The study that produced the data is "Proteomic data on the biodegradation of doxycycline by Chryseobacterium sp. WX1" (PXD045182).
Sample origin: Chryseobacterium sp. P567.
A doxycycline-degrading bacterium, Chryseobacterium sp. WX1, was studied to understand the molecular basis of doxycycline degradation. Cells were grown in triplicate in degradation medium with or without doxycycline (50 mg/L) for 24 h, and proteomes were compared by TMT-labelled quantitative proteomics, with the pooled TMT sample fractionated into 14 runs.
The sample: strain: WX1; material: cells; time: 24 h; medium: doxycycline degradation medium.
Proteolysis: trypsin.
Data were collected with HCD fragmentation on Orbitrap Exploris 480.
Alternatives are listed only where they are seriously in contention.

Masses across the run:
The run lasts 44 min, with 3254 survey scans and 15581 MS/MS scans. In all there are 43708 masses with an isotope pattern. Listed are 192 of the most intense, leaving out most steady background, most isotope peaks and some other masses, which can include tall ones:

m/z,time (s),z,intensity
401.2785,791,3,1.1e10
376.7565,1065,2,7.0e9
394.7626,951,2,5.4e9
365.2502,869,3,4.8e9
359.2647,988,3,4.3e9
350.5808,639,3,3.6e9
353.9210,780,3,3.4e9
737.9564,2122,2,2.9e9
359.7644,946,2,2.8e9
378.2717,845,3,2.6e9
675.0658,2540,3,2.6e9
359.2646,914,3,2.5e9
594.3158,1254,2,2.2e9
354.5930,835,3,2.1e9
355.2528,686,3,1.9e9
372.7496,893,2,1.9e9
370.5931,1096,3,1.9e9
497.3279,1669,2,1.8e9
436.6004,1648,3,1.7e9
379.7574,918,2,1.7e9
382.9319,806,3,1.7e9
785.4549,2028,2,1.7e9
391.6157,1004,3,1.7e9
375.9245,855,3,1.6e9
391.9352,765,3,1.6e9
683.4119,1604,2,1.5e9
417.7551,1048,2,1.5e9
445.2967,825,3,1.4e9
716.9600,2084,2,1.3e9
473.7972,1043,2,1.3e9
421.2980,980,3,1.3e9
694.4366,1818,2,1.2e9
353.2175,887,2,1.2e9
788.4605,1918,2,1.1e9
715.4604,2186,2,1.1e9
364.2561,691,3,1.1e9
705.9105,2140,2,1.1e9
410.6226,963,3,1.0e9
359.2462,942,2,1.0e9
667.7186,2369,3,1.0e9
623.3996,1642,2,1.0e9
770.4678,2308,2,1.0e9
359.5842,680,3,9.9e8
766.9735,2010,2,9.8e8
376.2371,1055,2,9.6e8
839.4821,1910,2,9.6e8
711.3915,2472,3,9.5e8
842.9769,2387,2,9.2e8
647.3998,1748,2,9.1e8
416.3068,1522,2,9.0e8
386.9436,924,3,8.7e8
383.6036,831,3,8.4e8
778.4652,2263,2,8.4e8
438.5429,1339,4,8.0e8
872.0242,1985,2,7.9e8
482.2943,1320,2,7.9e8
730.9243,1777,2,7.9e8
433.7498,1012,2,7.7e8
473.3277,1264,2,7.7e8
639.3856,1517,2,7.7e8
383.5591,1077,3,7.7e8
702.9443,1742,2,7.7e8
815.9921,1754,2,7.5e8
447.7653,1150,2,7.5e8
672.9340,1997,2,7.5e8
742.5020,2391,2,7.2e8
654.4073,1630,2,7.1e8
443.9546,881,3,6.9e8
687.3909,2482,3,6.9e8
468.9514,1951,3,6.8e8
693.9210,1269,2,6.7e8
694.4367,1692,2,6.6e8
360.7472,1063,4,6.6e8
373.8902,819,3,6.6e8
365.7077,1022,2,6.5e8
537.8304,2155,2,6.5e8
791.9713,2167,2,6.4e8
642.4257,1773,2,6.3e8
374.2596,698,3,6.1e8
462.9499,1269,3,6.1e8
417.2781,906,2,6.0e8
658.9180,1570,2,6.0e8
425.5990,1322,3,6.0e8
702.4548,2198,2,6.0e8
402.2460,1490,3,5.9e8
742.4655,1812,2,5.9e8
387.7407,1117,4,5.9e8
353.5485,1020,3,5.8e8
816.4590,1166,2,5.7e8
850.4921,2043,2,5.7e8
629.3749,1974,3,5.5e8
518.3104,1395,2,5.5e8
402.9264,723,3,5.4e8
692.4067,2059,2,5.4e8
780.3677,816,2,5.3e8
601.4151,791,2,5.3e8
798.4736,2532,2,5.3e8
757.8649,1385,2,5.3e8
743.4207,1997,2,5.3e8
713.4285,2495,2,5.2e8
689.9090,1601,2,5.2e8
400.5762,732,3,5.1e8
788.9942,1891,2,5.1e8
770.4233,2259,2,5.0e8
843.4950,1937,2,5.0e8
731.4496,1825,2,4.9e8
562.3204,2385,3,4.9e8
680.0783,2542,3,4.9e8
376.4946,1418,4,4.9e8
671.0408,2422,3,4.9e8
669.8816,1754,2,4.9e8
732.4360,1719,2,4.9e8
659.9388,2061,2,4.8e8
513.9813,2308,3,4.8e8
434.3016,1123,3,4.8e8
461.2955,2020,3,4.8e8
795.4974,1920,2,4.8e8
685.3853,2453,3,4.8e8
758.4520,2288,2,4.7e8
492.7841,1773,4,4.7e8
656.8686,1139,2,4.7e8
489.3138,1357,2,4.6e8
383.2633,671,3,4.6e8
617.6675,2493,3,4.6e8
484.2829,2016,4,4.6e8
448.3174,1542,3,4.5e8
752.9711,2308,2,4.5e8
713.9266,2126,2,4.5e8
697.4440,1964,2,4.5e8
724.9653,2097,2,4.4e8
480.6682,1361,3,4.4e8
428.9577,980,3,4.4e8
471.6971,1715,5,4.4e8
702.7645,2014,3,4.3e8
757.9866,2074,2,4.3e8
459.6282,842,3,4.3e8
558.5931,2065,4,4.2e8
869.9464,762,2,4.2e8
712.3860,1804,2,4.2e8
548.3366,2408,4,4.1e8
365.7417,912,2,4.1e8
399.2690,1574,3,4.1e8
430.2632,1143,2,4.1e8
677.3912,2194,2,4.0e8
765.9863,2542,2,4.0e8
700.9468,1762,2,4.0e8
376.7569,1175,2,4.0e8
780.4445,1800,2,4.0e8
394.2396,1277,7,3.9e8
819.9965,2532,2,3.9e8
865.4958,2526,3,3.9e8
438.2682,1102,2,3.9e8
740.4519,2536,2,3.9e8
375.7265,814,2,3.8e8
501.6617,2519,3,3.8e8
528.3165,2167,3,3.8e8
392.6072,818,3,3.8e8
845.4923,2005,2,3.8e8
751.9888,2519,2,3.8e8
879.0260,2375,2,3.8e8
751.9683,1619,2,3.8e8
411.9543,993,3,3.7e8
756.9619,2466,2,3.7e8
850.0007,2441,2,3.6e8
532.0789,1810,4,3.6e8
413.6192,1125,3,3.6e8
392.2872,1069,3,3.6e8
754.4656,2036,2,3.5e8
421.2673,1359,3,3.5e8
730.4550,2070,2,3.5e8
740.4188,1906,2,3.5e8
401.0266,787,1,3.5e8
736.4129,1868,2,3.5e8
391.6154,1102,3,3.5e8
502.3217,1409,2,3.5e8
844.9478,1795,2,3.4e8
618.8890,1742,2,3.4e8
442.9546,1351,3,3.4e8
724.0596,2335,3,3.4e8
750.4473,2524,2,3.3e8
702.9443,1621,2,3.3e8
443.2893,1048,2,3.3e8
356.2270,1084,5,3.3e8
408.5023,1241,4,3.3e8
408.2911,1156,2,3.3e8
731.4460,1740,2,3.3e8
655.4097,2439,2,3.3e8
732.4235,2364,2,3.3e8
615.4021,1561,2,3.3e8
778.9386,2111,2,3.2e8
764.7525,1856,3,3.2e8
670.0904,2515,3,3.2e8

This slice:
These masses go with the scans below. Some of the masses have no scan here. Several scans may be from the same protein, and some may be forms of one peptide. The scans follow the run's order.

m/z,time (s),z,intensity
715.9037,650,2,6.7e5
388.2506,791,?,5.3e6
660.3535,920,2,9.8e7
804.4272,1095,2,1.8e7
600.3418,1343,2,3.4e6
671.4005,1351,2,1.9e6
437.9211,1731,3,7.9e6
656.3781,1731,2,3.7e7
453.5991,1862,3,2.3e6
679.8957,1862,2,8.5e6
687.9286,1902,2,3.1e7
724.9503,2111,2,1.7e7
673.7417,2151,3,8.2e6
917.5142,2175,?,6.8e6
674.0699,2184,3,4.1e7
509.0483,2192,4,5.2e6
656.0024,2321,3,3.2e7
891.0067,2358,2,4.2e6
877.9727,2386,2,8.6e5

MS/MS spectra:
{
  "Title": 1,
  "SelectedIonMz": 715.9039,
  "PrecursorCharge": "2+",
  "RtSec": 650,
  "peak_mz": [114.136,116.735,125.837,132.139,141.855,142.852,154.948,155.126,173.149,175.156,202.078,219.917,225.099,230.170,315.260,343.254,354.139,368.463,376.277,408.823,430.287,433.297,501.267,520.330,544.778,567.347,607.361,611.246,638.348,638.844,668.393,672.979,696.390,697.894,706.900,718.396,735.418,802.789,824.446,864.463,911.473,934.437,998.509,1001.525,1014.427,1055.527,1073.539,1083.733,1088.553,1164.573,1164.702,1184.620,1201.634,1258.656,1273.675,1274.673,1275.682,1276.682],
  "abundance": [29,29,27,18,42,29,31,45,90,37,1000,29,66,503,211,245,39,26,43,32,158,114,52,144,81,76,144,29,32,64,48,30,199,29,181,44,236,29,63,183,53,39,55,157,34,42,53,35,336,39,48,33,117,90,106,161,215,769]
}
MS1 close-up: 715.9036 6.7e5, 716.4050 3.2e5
Assignment: [TMT6plex]-ISHEQSSGK[TMT6plex] 0.99
From: Electron transfer flavoprotein subunit alpha/FixB family protein (EG352_04240, A0A1Z3W113, Chryseobacterium indologenes)
Peaks accounted for: 225.099 int SH; 230.170 cleaved tag; 315.260 a1; 343.254 b1; 354.139 int SHE; 376.277 y1; 430.287 b2; 433.297 y2; 501.267 y7++; 520.330 y3; 544.778 y8++; 567.347 b3; 607.361 y4; 668.393 a4; 696.390 b4; 706.900 precursor-H2O++; 718.396 y5-NH3; 735.418 y5; 824.446 b5; 864.463 y6; 911.473 b6; 998.509 b7; 1001.525 y7; 1055.527 b8; 1088.553 y8

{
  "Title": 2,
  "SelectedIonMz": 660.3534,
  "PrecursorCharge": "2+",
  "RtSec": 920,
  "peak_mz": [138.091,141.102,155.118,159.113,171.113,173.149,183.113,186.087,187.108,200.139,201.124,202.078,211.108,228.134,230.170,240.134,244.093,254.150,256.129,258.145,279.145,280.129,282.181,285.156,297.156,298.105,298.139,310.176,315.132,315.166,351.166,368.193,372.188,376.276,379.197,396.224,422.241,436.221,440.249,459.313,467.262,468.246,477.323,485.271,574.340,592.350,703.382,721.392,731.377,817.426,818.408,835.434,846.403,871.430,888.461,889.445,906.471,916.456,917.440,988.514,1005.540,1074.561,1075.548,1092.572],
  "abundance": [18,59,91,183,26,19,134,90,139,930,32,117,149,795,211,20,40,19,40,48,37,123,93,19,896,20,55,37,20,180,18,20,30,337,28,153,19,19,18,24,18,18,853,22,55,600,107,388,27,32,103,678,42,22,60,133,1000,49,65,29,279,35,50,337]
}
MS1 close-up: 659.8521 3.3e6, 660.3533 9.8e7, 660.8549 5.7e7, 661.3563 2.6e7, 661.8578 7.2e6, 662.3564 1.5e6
Assignment: NLSVANEDTK[TMT6plex] 0.99
From: Electron transfer flavoprotein subunit alpha/FixB family protein (EG352_04240, A0A1Z3W113, Chryseobacterium indologenes)
Peaks accounted for: 159.113 int SV-CO; 171.113 int VA; 183.113 int LS-H2O; 186.087 int AN; 187.108 int SV; 200.139 a2; 201.124 int LS; 211.108 b2-NH3; 228.134 b2; 230.170 cleaved tag; 240.134 int SVA-H2O; 244.093 int NE; 258.145 int SVA; 285.156 int VAN; 297.156 b3-H2O; 298.139 b3-NH3; 315.132 int ANE; 315.166 b3; 372.188 int SVAN; 376.276 y1; 396.224 b4-H2O; 459.313 y2-H2O; 467.262 b5-H2O; 468.246 b5-NH3; 477.323 y2; 485.271 b5; 574.340 y3-H2O; 592.350 y3; 703.382 y4-H2O; 721.392 y4; 817.426 y5-H2O; 818.408 y5-NH3; 835.434 y5; 888.461 y6-H2O; 889.445 y6-NH3; 906.471 y6; 988.514 y7-NH3; 1005.540 y7; 1074.561 y8-H2O; 1075.548 y8-NH3; 1092.572 y8

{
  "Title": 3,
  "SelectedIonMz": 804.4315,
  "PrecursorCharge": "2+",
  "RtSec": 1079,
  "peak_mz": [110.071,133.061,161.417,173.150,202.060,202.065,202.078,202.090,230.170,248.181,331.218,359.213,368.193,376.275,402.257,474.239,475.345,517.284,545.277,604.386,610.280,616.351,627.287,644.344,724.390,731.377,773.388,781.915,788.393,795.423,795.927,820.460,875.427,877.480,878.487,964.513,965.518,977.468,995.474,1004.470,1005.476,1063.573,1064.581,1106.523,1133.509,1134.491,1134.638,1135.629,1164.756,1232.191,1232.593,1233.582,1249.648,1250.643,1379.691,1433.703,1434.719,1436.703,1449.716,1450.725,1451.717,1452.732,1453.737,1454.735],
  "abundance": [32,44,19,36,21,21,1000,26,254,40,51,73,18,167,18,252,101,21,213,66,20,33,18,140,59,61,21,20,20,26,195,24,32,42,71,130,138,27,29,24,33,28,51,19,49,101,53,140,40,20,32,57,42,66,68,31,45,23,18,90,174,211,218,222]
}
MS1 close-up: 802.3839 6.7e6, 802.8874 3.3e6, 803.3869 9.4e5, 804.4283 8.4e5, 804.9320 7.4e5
Assignment: [TMT6plex]-EN[Deamidated]AVSGSEEVK[TMT6plex] 0.99
From: Electron transfer flavoprotein subunit alpha/FixB family protein (EG352_04240, A0A1Z3W113, Chryseobacterium indologenes)
Peaks accounted for: 230.170 cleaved tag; 331.218 a1; 359.213 b1; 376.275 y1; 474.239 b2; 475.345 y2; 517.284 a3; 545.277 b3; 604.386 y3; 616.351 a4; 644.344 b4; 731.377 b5; 788.393 b6; 795.423 precursor-H2O++; 820.460 y5; 875.427 b7; 877.480 y6; 964.513 y7; 965.518 y7 iso1; 1004.470 b8; 1063.573 y8; 1133.509 b9; 1232.593 b10; 1249.648 y10

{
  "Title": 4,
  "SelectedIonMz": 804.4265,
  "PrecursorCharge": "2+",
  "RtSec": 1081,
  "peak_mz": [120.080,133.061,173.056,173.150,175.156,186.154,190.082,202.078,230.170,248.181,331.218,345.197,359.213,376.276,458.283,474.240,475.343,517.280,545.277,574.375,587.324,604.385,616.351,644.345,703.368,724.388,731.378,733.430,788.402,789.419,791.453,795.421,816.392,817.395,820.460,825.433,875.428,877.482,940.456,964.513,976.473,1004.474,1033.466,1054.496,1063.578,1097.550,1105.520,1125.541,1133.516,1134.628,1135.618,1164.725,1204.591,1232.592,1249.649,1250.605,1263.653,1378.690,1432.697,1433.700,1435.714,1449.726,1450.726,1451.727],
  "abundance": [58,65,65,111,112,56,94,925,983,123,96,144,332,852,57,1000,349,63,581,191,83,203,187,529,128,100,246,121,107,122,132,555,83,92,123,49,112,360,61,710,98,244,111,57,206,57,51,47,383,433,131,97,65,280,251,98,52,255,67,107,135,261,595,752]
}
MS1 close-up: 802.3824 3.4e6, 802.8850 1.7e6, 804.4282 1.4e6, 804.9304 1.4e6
Same precursor as scan 3 and at about the same time. Recurring here: scan 3's y1, y2, y3, y5, y6, y7, y8 and y10.
Assignment: [TMT6plex]-EN[Deamidated]AVSGSEEVK[TMT6plex] 0.99
From: Electron transfer flavoprotein subunit alpha/FixB family protein (EG352_04240, A0A1Z3W113, Chryseobacterium indologenes)
Peaks accounted for: 230.170 cleaved tag; 331.218 a1; 359.213 b1; 376.276 y1; 474.240 b2; 475.343 y2; 517.280 a3; 545.277 b3; 604.385 y3; 616.351 a4; 644.345 b4; 731.378 b5; 733.430 y4; 788.402 b6; 795.421 precursor-H2O++; 820.460 y5; 875.428 b7; 877.482 y6; 964.513 y7; 976.473 a8; 1004.474 b8; 1063.578 y8; 1105.520 a9; 1133.516 b9; 1134.628 y9; 1204.591 a10; 1232.592 b10; 1249.649 y10

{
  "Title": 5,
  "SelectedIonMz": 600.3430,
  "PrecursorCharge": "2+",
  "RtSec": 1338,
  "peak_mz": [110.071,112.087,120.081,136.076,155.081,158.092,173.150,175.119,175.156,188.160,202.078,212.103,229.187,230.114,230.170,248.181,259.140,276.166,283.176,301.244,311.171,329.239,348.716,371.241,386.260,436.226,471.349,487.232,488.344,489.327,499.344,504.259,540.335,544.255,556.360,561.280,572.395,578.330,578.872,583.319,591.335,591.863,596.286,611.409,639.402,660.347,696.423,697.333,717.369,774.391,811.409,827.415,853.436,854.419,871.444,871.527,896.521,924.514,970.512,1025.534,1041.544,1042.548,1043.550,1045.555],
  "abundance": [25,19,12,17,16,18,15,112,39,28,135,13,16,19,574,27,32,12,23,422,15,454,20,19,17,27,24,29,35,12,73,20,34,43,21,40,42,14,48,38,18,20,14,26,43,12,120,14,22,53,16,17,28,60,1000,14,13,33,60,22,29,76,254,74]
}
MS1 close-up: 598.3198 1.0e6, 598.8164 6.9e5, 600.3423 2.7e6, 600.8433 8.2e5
Assignment: [TMT6plex]-VPGGVGPMTR 0.99
From: Bifunctional protein FolD (folD, A0A1N7PNH1, Chryseobacterium gambrini)
Peaks accounted for: 112.087 immonium R-NH3; 155.081 int PG; 158.092 y1-NH3; 175.119 y1; 212.103 int PGG; 230.170 cleaved tag; 259.140 y2-NH3; 276.166 y2; 301.244 a1; 311.171 int PGGV; 329.239 b1; 436.226 y9++; 487.232 y4-NH3; 504.259 y4; 540.335 b4; 544.255 y5-NH3; 561.280 y5; 591.335 precursor-H2O++; 611.409 a5; 639.402 b5; 660.347 y6; 696.423 b6; 717.369 y7; 774.391 y8; 853.436 y9-H2O; 854.419 y9-NH3; 871.444 y9; 896.521 a8; 924.514 b8

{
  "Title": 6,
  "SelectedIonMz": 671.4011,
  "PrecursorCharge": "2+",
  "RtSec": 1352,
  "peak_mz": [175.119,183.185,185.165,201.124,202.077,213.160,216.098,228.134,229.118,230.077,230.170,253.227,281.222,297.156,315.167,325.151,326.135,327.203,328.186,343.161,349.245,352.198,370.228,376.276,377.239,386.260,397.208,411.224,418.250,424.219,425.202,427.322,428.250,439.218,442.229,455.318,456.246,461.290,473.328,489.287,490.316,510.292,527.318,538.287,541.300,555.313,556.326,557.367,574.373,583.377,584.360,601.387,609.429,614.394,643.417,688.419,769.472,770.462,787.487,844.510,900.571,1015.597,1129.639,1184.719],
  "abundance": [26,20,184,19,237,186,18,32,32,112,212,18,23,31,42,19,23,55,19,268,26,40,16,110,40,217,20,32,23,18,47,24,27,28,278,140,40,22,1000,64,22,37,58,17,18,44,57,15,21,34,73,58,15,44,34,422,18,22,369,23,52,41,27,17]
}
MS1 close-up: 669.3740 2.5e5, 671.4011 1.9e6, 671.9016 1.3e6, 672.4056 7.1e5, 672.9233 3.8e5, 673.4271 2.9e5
Assignment: VLNDIVSQPK[TMT6plex] 0.99
From: Tetratricopeptide repeat protein (EU348_12335, A0A411DNQ3, Chryseobacterium indologenes)
Peaks accounted for: 185.165 a2; 201.124 int DI-CO; 213.160 b2; 216.098 int SQ; 228.134 int LN; 229.118 int DI; 230.077 int ND; 230.170 cleaved tag; 297.156 int VSQ-H2O; 315.167 int VSQ; 327.203 b3; 328.186 int DIV; 343.161 int LND; 376.276 y1; 424.219 b4-H2O; 425.202 b4-NH3; 428.250 int IVSQ; 442.229 b4; 455.318 y2-H2O; 456.246 int LNDI; 473.328 y2; 527.318 a5; 538.287 b5-NH3; 555.313 b5; 583.377 y3-H2O; 584.360 y3-NH3; 601.387 y3; 688.419 y4; 769.472 y5-H2O; 770.462 y5-NH3; 787.487 y5; 900.571 y6; 1015.597 y7; 1129.639 y8

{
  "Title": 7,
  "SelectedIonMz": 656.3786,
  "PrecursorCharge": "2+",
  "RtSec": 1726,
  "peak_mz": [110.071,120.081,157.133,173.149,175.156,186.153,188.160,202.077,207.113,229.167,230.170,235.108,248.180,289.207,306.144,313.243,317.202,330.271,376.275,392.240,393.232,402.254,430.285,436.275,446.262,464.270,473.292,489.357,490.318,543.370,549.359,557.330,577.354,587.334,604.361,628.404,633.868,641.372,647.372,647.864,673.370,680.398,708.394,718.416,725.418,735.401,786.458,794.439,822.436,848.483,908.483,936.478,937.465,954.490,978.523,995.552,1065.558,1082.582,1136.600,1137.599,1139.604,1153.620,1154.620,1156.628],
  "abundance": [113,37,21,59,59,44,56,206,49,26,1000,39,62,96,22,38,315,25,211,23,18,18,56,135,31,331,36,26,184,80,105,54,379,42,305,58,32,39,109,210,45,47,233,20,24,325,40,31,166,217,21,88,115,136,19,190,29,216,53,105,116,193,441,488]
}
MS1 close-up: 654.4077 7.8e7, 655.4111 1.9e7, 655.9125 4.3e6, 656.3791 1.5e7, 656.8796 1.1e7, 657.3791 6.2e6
Assignment: [TMT6plex]-SFLMNNK[TMT6plex] 0.90
From: Tetratricopeptide repeat protein (EU348_12335, A0A411DNQ3, Chryseobacterium indologenes)
Peaks accounted for: 120.081 immonium F; 230.170 cleaved tag; 289.207 a1; 317.202 b1; 376.275 y1; 436.275 a2; 446.262 b2-H2O; 464.270 b2; 473.292 y2-NH3; 490.318 y2; 549.359 a3; 577.354 b3; 587.334 y3-NH3; 604.361 y3; 647.372 precursor-H2O++; 647.864 precursor-NH3++; 680.398 a4; 708.394 b4; 735.401 y4; 794.439 a5; 822.436 b5; 848.483 y5; 908.483 a6; 936.478 b6; 978.523 y6-NH3; 995.552 y6

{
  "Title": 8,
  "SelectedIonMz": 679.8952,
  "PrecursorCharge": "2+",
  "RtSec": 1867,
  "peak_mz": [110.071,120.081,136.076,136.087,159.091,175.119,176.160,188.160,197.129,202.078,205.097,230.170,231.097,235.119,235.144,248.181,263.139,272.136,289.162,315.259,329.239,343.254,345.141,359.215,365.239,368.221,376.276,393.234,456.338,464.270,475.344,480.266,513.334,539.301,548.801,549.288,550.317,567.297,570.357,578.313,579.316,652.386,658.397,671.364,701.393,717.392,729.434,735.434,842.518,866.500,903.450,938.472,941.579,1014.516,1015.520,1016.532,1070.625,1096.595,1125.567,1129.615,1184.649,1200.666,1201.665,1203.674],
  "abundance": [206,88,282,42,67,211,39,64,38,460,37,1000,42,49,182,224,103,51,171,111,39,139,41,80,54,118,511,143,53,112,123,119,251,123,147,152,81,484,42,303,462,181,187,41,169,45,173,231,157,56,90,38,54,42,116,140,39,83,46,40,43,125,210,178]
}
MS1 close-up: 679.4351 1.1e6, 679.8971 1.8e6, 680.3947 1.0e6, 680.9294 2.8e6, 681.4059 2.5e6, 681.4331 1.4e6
Assignment: [TMT6plex]-ILSDAIVENR 0.99
From: ATP-dependent Clp protease ATP-binding subunit (EU348_11715, A0A411DN71, Chryseobacterium indologenes)
Peaks accounted for: 175.119 y1; 230.170 cleaved tag; 272.136 y2-NH3; 289.162 y2; 315.259 a1; 343.254 b1; 456.338 b2; 658.397 b4; 701.393 y6; 729.434 b5; 842.518 b6; 903.450 y8; 941.579 b7; 1016.532 y9; 1070.625 b8

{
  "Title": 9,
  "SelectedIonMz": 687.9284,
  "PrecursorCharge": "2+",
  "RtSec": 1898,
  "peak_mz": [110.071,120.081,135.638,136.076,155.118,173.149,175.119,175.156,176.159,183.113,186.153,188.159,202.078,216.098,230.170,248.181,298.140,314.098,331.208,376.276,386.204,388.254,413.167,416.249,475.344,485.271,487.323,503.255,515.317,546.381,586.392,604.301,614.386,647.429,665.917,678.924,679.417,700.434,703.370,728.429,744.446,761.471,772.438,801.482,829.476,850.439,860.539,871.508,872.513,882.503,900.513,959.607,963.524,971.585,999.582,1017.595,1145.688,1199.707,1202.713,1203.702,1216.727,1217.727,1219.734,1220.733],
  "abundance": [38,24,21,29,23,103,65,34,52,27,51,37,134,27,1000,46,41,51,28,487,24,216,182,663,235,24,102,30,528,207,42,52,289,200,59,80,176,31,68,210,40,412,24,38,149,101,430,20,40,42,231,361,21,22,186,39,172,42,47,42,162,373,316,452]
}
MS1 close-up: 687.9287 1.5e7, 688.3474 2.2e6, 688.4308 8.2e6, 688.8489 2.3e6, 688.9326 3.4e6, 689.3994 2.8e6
Assignment: [TMT6plex]-WVVNTAVK[TMT6plex] 0.99
From: Uncharacterized protein (EU348_05585, A0A411DK17, Chryseobacterium indologenes)
Peaks accounted for: 216.098 int NT; 230.170 cleaved tag; 376.276 y1; 386.204 int VNTA; 388.254 a1; 416.249 b1; 475.344 y2; 487.323 a2; 515.317 b2; 546.381 y3; 586.392 a3; 614.386 b3; 647.429 y4; 678.924 precursor-H2O++; 679.417 precursor-NH3++; 700.434 a4; 728.429 b4; 744.446 y5-NH3; 761.471 y5; 801.482 a5; 829.476 b5; 860.539 y6; 872.513 a6; 882.503 b6-H2O; 900.513 b6; 959.607 y7; 971.585 a7; 999.582 b7

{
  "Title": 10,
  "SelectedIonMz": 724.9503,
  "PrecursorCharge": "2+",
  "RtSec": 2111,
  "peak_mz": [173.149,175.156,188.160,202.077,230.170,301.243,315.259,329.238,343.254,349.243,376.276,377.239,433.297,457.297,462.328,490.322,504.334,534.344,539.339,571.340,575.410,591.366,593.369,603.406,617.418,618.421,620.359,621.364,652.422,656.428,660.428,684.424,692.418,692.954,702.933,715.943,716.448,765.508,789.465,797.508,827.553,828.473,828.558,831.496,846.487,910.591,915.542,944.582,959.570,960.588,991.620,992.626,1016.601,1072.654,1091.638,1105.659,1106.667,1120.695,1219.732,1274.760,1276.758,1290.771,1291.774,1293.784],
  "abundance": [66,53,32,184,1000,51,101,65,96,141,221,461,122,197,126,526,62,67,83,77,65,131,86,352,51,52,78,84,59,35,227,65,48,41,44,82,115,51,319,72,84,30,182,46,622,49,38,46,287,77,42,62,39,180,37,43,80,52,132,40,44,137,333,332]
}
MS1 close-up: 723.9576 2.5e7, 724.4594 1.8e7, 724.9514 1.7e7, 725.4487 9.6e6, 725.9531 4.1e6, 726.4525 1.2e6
Assignment: [TMT6plex]-FLLGPTGTGK[TMT6plex] 0.99
From: ATP-dependent Clp protease ATP-binding subunit (EU348_11715, A0A411DN71, Chryseobacterium indologenes)
Peaks accounted for: 230.170 cleaved tag; 349.243 a1; 376.276 y1; 377.239 b1; 433.297 y2; 462.328 a2; 490.322 b2; 534.344 y3; 575.410 a3; 591.366 y4; 603.406 b3; 660.428 b4; 692.418 y5; 715.943 precursor-H2O++; 716.448 precursor-H2O++ iso1; 789.465 y6; 828.473 y7-H2O; 846.487 y7; 915.542 b7; 959.570 y8; 1016.601 b8; 1072.654 y9

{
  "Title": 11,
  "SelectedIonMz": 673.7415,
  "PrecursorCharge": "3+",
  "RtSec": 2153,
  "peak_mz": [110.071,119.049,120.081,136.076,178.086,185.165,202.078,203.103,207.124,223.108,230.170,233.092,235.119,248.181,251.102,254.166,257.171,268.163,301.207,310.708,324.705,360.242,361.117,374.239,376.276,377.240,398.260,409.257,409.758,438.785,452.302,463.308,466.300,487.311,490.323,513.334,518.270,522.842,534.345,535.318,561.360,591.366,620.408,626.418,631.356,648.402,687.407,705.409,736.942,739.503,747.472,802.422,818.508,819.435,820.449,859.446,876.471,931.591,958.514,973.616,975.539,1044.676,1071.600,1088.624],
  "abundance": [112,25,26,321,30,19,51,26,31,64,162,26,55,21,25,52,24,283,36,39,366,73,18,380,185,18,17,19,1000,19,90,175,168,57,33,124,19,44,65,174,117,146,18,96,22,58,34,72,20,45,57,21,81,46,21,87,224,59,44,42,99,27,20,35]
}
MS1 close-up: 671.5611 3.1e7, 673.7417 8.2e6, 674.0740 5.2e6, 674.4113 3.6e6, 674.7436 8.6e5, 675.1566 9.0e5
Assignment: [TMT6plex]-APHLVAILVGNNGASK[TMT6plex] 0.99
From: Bifunctional protein FolD (folD, A0A1N7PNH1, Chryseobacterium gambrini)
Peaks accounted for: 110.071 immonium H; 207.124 int PH-CO; 230.170 cleaved tag; 235.119 int PH; 268.163 b3++; 301.207 b1; 324.705 b4++; 374.239 b5++; 376.276 y1; 398.260 b2; 409.758 b6++; 463.308 y2; 466.300 b7++; 522.842 b8++; 534.345 y3; 535.318 b3; 591.366 y4; 620.408 a4; 648.402 b4; 705.409 y5; 747.472 b5; 802.422 y6-NH3; 818.508 b6; 859.446 y7-NH3; 876.471 y7; 931.591 b7; 958.514 y8-NH3; 975.539 y8; 1044.676 b8; 1071.600 y9-NH3; 1088.624 y9

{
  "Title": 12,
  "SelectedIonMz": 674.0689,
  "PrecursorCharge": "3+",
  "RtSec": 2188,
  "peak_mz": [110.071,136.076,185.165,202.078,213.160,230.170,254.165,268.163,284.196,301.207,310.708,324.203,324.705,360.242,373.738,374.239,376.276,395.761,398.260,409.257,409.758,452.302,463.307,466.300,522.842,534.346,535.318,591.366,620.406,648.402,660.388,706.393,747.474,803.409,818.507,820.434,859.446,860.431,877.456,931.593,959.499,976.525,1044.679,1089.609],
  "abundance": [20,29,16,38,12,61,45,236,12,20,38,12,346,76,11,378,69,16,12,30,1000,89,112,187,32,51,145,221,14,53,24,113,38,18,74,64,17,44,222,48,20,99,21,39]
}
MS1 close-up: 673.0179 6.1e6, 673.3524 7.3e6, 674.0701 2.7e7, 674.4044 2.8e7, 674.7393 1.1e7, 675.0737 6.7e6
Against scan 11, this peptide measures about 0.98 Da heavier. Recurring here: scan 11's b7, b7++, b8, b8++, y1, y2, y3 and y4. Moved by the same mass: scan 11's y5 to 706.393, y7 to 877.456, y8 to 976.525, y9 to 1089.609.
Assignment: [TMT6plex]-APHLVAILVGNN[Deamidated]GASK[TMT6plex] 0.99
From: Bifunctional protein FolD (folD, A0A1N7PNH1, Chryseobacterium gambrini)
Peaks accounted for: 110.071 immonium H; 185.165 int LV-CO; 213.160 int LV; 230.170 cleaved tag; 268.163 b3++; 284.196 int LVA; 301.207 b1; 324.705 b4++; 374.239 b5++; 376.276 y1; 398.260 b2; 409.758 b6++; 463.307 y2; 466.300 b7++; 522.842 b8++; 534.346 y3; 535.318 b3; 591.366 y4; 620.406 a4; 648.402 b4; 706.393 y5; 747.474 b5; 803.409 y6-NH3; 818.507 b6; 820.434 y6; 859.446 y7-H2O; 860.431 y7-NH3; 877.456 y7; 931.593 b7; 959.499 y8-NH3; 976.525 y8; 1044.679 b8; 1089.609 y9

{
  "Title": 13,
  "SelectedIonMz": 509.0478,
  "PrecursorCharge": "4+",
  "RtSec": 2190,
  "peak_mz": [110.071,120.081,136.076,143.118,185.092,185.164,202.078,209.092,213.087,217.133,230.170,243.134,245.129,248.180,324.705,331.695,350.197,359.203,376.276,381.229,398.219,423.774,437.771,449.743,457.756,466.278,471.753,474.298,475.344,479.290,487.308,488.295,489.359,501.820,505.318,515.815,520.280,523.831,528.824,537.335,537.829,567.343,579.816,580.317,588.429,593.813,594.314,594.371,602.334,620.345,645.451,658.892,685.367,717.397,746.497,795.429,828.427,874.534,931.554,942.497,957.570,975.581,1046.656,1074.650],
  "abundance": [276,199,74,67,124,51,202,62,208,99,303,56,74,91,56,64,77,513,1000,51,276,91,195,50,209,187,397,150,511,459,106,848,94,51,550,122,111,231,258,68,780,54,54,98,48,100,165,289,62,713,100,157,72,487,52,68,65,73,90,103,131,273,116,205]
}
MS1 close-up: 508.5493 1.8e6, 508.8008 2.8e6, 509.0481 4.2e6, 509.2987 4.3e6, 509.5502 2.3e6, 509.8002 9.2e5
Assignment: [TMT6plex]-RFEVLTVLEPDEK[TMT6plex] 0.99
From: ATP-dependent Clp protease ATP-binding subunit (EU348_11715, A0A411DN71, Chryseobacterium indologenes)
Peaks accounted for: 120.081 immonium F; 185.092 int PD-CO; 213.087 int PD; 230.170 cleaved tag; 243.134 int LE; 331.695 b3++; 350.197 y4-H2O++; 359.203 y4++; 376.276 y1; 381.229 b4++; 437.771 b5++; 471.753 y6-NH3++; 479.290 b6-H2O++; 487.308 y2-H2O; 488.295 b6++; 505.318 y2; 528.824 b7-H2O++; 537.829 b7++; 594.371 b8++; 602.334 y3-H2O; 620.345 y3; 658.892 b9++; 717.397 y4; 828.427 y5-H2O; 874.534 b5; 942.497 y6-NH3; 957.570 b6-H2O; 975.581 b6; 1046.656 a7; 1074.650 b7

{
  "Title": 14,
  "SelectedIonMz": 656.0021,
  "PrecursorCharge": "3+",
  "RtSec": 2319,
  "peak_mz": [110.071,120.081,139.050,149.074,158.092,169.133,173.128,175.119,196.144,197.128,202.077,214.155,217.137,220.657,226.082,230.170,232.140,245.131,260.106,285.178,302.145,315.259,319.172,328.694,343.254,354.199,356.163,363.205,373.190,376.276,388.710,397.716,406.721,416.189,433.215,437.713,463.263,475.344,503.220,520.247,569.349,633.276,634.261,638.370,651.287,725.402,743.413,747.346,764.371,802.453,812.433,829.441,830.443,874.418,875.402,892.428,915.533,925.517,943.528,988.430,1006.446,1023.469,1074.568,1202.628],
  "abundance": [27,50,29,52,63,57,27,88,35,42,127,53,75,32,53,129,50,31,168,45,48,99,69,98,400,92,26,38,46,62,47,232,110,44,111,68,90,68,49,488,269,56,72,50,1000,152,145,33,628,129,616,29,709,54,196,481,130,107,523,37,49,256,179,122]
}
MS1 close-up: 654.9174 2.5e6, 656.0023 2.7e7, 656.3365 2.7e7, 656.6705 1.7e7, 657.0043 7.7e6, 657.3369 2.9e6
Assignment: [TMT6plex]-IPESSSLMQIMSNSGR 0.99
From: ATP-dependent Clp protease ATP-binding subunit (EU348_11715, A0A411DN71, Chryseobacterium indologenes)
Peaks accounted for: 158.092 y1-NH3; 175.119 y1; 217.137 int LM-CO; 230.170 cleaved tag; 232.140 y2; 245.131 int LM; 260.106 int MQ; 302.145 y3-NH3; 315.259 a1; 319.172 y3; 343.254 b1; 373.190 int LMQ; 416.189 y4-NH3; 433.215 y4; 437.713 y8-H2O++; 503.220 y5-NH3; 520.247 y5; 569.349 b3; 633.276 y6-H2O; 634.261 y6-NH3; 638.370 b4-H2O; 651.287 y6; 725.402 b5-H2O; 743.413 b5; 747.346 y7-NH3; 764.371 y7; 802.453 a6; 812.433 b6-H2O; 830.443 b6; 874.418 y8-H2O; 875.402 y8-NH3; 892.428 y8; 915.533 a7; 925.517 b7-H2O; 943.528 b7; 1006.446 y9-NH3; 1023.469 y9; 1074.568 b8; 1202.628 b9

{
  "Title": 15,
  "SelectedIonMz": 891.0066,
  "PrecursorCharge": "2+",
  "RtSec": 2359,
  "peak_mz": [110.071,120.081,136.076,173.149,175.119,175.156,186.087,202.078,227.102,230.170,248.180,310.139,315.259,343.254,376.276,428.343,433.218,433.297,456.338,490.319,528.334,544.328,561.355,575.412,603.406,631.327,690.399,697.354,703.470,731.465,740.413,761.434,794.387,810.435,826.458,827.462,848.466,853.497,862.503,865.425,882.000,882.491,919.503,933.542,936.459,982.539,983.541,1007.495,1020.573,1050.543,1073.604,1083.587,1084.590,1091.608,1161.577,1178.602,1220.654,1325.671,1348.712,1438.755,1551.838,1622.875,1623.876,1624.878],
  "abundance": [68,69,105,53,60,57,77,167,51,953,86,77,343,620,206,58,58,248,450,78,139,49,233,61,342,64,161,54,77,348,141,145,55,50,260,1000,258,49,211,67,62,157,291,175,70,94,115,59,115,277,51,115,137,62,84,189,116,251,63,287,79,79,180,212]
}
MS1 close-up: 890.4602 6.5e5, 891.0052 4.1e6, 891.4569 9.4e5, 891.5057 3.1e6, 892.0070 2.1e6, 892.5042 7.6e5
Assignment: [TMT6plex]-ILFQMASAEQGK[TMT6plex] 0.99
From: Tetratricopeptide repeat protein (EU348_12335, A0A411DNQ3, Chryseobacterium indologenes)
Peaks accounted for: 120.081 immonium F; 186.087 int QG; 230.170 cleaved tag; 315.259 a1; 343.254 b1; 376.276 y1; 428.343 a2; 433.297 y2; 456.338 b2; 544.328 y3-NH3; 561.355 y3; 575.412 a3; 603.406 b3; 690.399 y4; 703.470 a4; 731.465 b4; 761.434 y5; 848.466 y6; 862.503 b5; 882.000 precursor-H2O++; 882.491 precursor-NH3++; 919.503 y7; 933.542 b6; 1020.573 b7; 1050.543 y8; 1073.604 b8-H2O; 1091.608 b8; 1161.577 y9-NH3; 1178.602 y9; 1220.654 b9; 1325.671 y10; 1348.712 b10; 1438.755 y11

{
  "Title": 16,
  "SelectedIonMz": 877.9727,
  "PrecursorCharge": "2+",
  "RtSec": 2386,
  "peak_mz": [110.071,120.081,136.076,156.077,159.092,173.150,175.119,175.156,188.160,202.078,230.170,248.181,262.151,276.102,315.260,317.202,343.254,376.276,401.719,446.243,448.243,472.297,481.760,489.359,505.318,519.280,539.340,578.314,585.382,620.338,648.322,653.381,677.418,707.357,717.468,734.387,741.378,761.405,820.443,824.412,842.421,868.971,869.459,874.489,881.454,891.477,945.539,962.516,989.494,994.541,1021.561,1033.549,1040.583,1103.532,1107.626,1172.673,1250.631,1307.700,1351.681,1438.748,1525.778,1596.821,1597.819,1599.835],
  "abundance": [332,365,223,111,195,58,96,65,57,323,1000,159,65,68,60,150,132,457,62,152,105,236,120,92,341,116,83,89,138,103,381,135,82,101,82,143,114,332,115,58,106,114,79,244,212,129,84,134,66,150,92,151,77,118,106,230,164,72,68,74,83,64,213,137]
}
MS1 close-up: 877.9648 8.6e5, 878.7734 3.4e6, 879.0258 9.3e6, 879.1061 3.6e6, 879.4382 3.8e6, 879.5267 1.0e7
Assignment: [TMT6plex]-SMAELLFNDEK[TMT6plex] 0.99
From: ATP-dependent Clp protease ATP-binding subunit (EU348_11715, A0A411DN71, Chryseobacterium indologenes)
Peaks accounted for: 120.081 immonium F; 230.170 cleaved tag; 317.202 b1; 376.276 y1; 448.243 b2; 505.318 y2; 519.280 b3; 648.322 b4; 734.387 y4; 761.405 b5; 868.971 precursor-H2O++; 869.459 precursor-NH3++; 874.489 b6; 881.454 y5; 994.541 y6; 1021.561 b7; 1107.626 y7; 1250.631 b9; 1307.700 y9; 1438.748 y10

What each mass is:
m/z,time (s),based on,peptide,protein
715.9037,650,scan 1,[TMT6plex]-ISHEQSSGK[TMT6plex],Electron transfer flavoprotein subunit alpha/FixB family protein (A0A1Z3W113)
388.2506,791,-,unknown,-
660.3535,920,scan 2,NLSVANEDTK[TMT6plex],Electron transfer flavoprotein subunit alpha/FixB family protein (A0A1Z3W113)
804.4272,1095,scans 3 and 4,[TMT6plex]-EN[Deamidated]AVSGSEEVK[TMT6plex],Electron transfer flavoprotein subunit alpha/FixB family protein (A0A1Z3W113)
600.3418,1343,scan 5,[TMT6plex]-VPGGVGPMTR,folD
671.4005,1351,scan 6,VLNDIVSQPK[TMT6plex],Tetratricopeptide repeat protein (A0A411DNQ3)
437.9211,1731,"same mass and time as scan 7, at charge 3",[TMT6plex]-SFLMNNK[TMT6plex],Tetratricopeptide repeat protein (A0A411DNQ3)
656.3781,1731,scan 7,[TMT6plex]-SFLMNNK[TMT6plex],Tetratricopeptide repeat protein (A0A411DNQ3)
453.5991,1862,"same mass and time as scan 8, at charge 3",[TMT6plex]-ILSDAIVENR,ATP-dependent Clp protease ATP-binding subunit (A0A411DN71)
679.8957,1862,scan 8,[TMT6plex]-ILSDAIVENR,ATP-dependent Clp protease ATP-binding subunit (A0A411DN71)
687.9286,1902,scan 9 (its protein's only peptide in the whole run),[TMT6plex]-WVVNTAVK[TMT6plex],Uncharacterized protein (A0A411DK17) (rests on one peptide)
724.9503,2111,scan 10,[TMT6plex]-FLLGPTGTGK[TMT6plex],ATP-dependent Clp protease ATP-binding subunit (A0A411DN71)
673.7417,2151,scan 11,[TMT6plex]-APHLVAILVGNNGASK[TMT6plex],folD
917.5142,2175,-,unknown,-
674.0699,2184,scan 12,[TMT6plex]-APHLVAILVGNN[Deamidated]GASK[TMT6plex],folD
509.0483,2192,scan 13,[TMT6plex]-RFEVLTVLEPDEK[TMT6plex],ATP-dependent Clp protease ATP-binding subunit (A0A411DN71)
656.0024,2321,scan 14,[TMT6plex]-IPESSSLMQIMSNSGR,ATP-dependent Clp protease ATP-binding subunit (A0A411DN71)
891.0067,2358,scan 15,[TMT6plex]-ILFQMASAEQGK[TMT6plex],Tetratricopeptide repeat protein (A0A411DNQ3)
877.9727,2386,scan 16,[TMT6plex]-SMAELLFNDEK[TMT6plex],ATP-dependent Clp protease ATP-binding subunit (A0A411DN71)

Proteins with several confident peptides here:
- Scans 1, 2, 3 and 4: 3 peptides of Electron transfer flavoprotein subunit alpha/FixB family protein (EG352_04240, A0A1Z3W113, Chryseobacterium indologenes). These scans cover residues 159-179 and 181-189 of its 315 residues.
- Scans 5, 11 and 12: 2 peptides of Bifunctional protein FolD (folD, A0A1N7PNH1, Chryseobacterium gambrini). These scans cover residues 32-47 and 267-276 of its 294 residues.
- Scans 6, 7 and 15: 3 peptides of Tetratricopeptide repeat protein (EU348_12335, A0A411DNQ3, Chryseobacterium indologenes). These scans cover residues 493-502, 564-570 and 825-836 of its 906 residues.
- Scans 8, 10, 13, 14 and 16: 5 peptides of ATP-dependent Clp protease ATP-binding subunit (EU348_11715, A0A411DN71, Chryseobacterium indologenes). These scans cover residues 341-353, 550-559, 573-582, 588-598 and 705-720 of its 832 residues.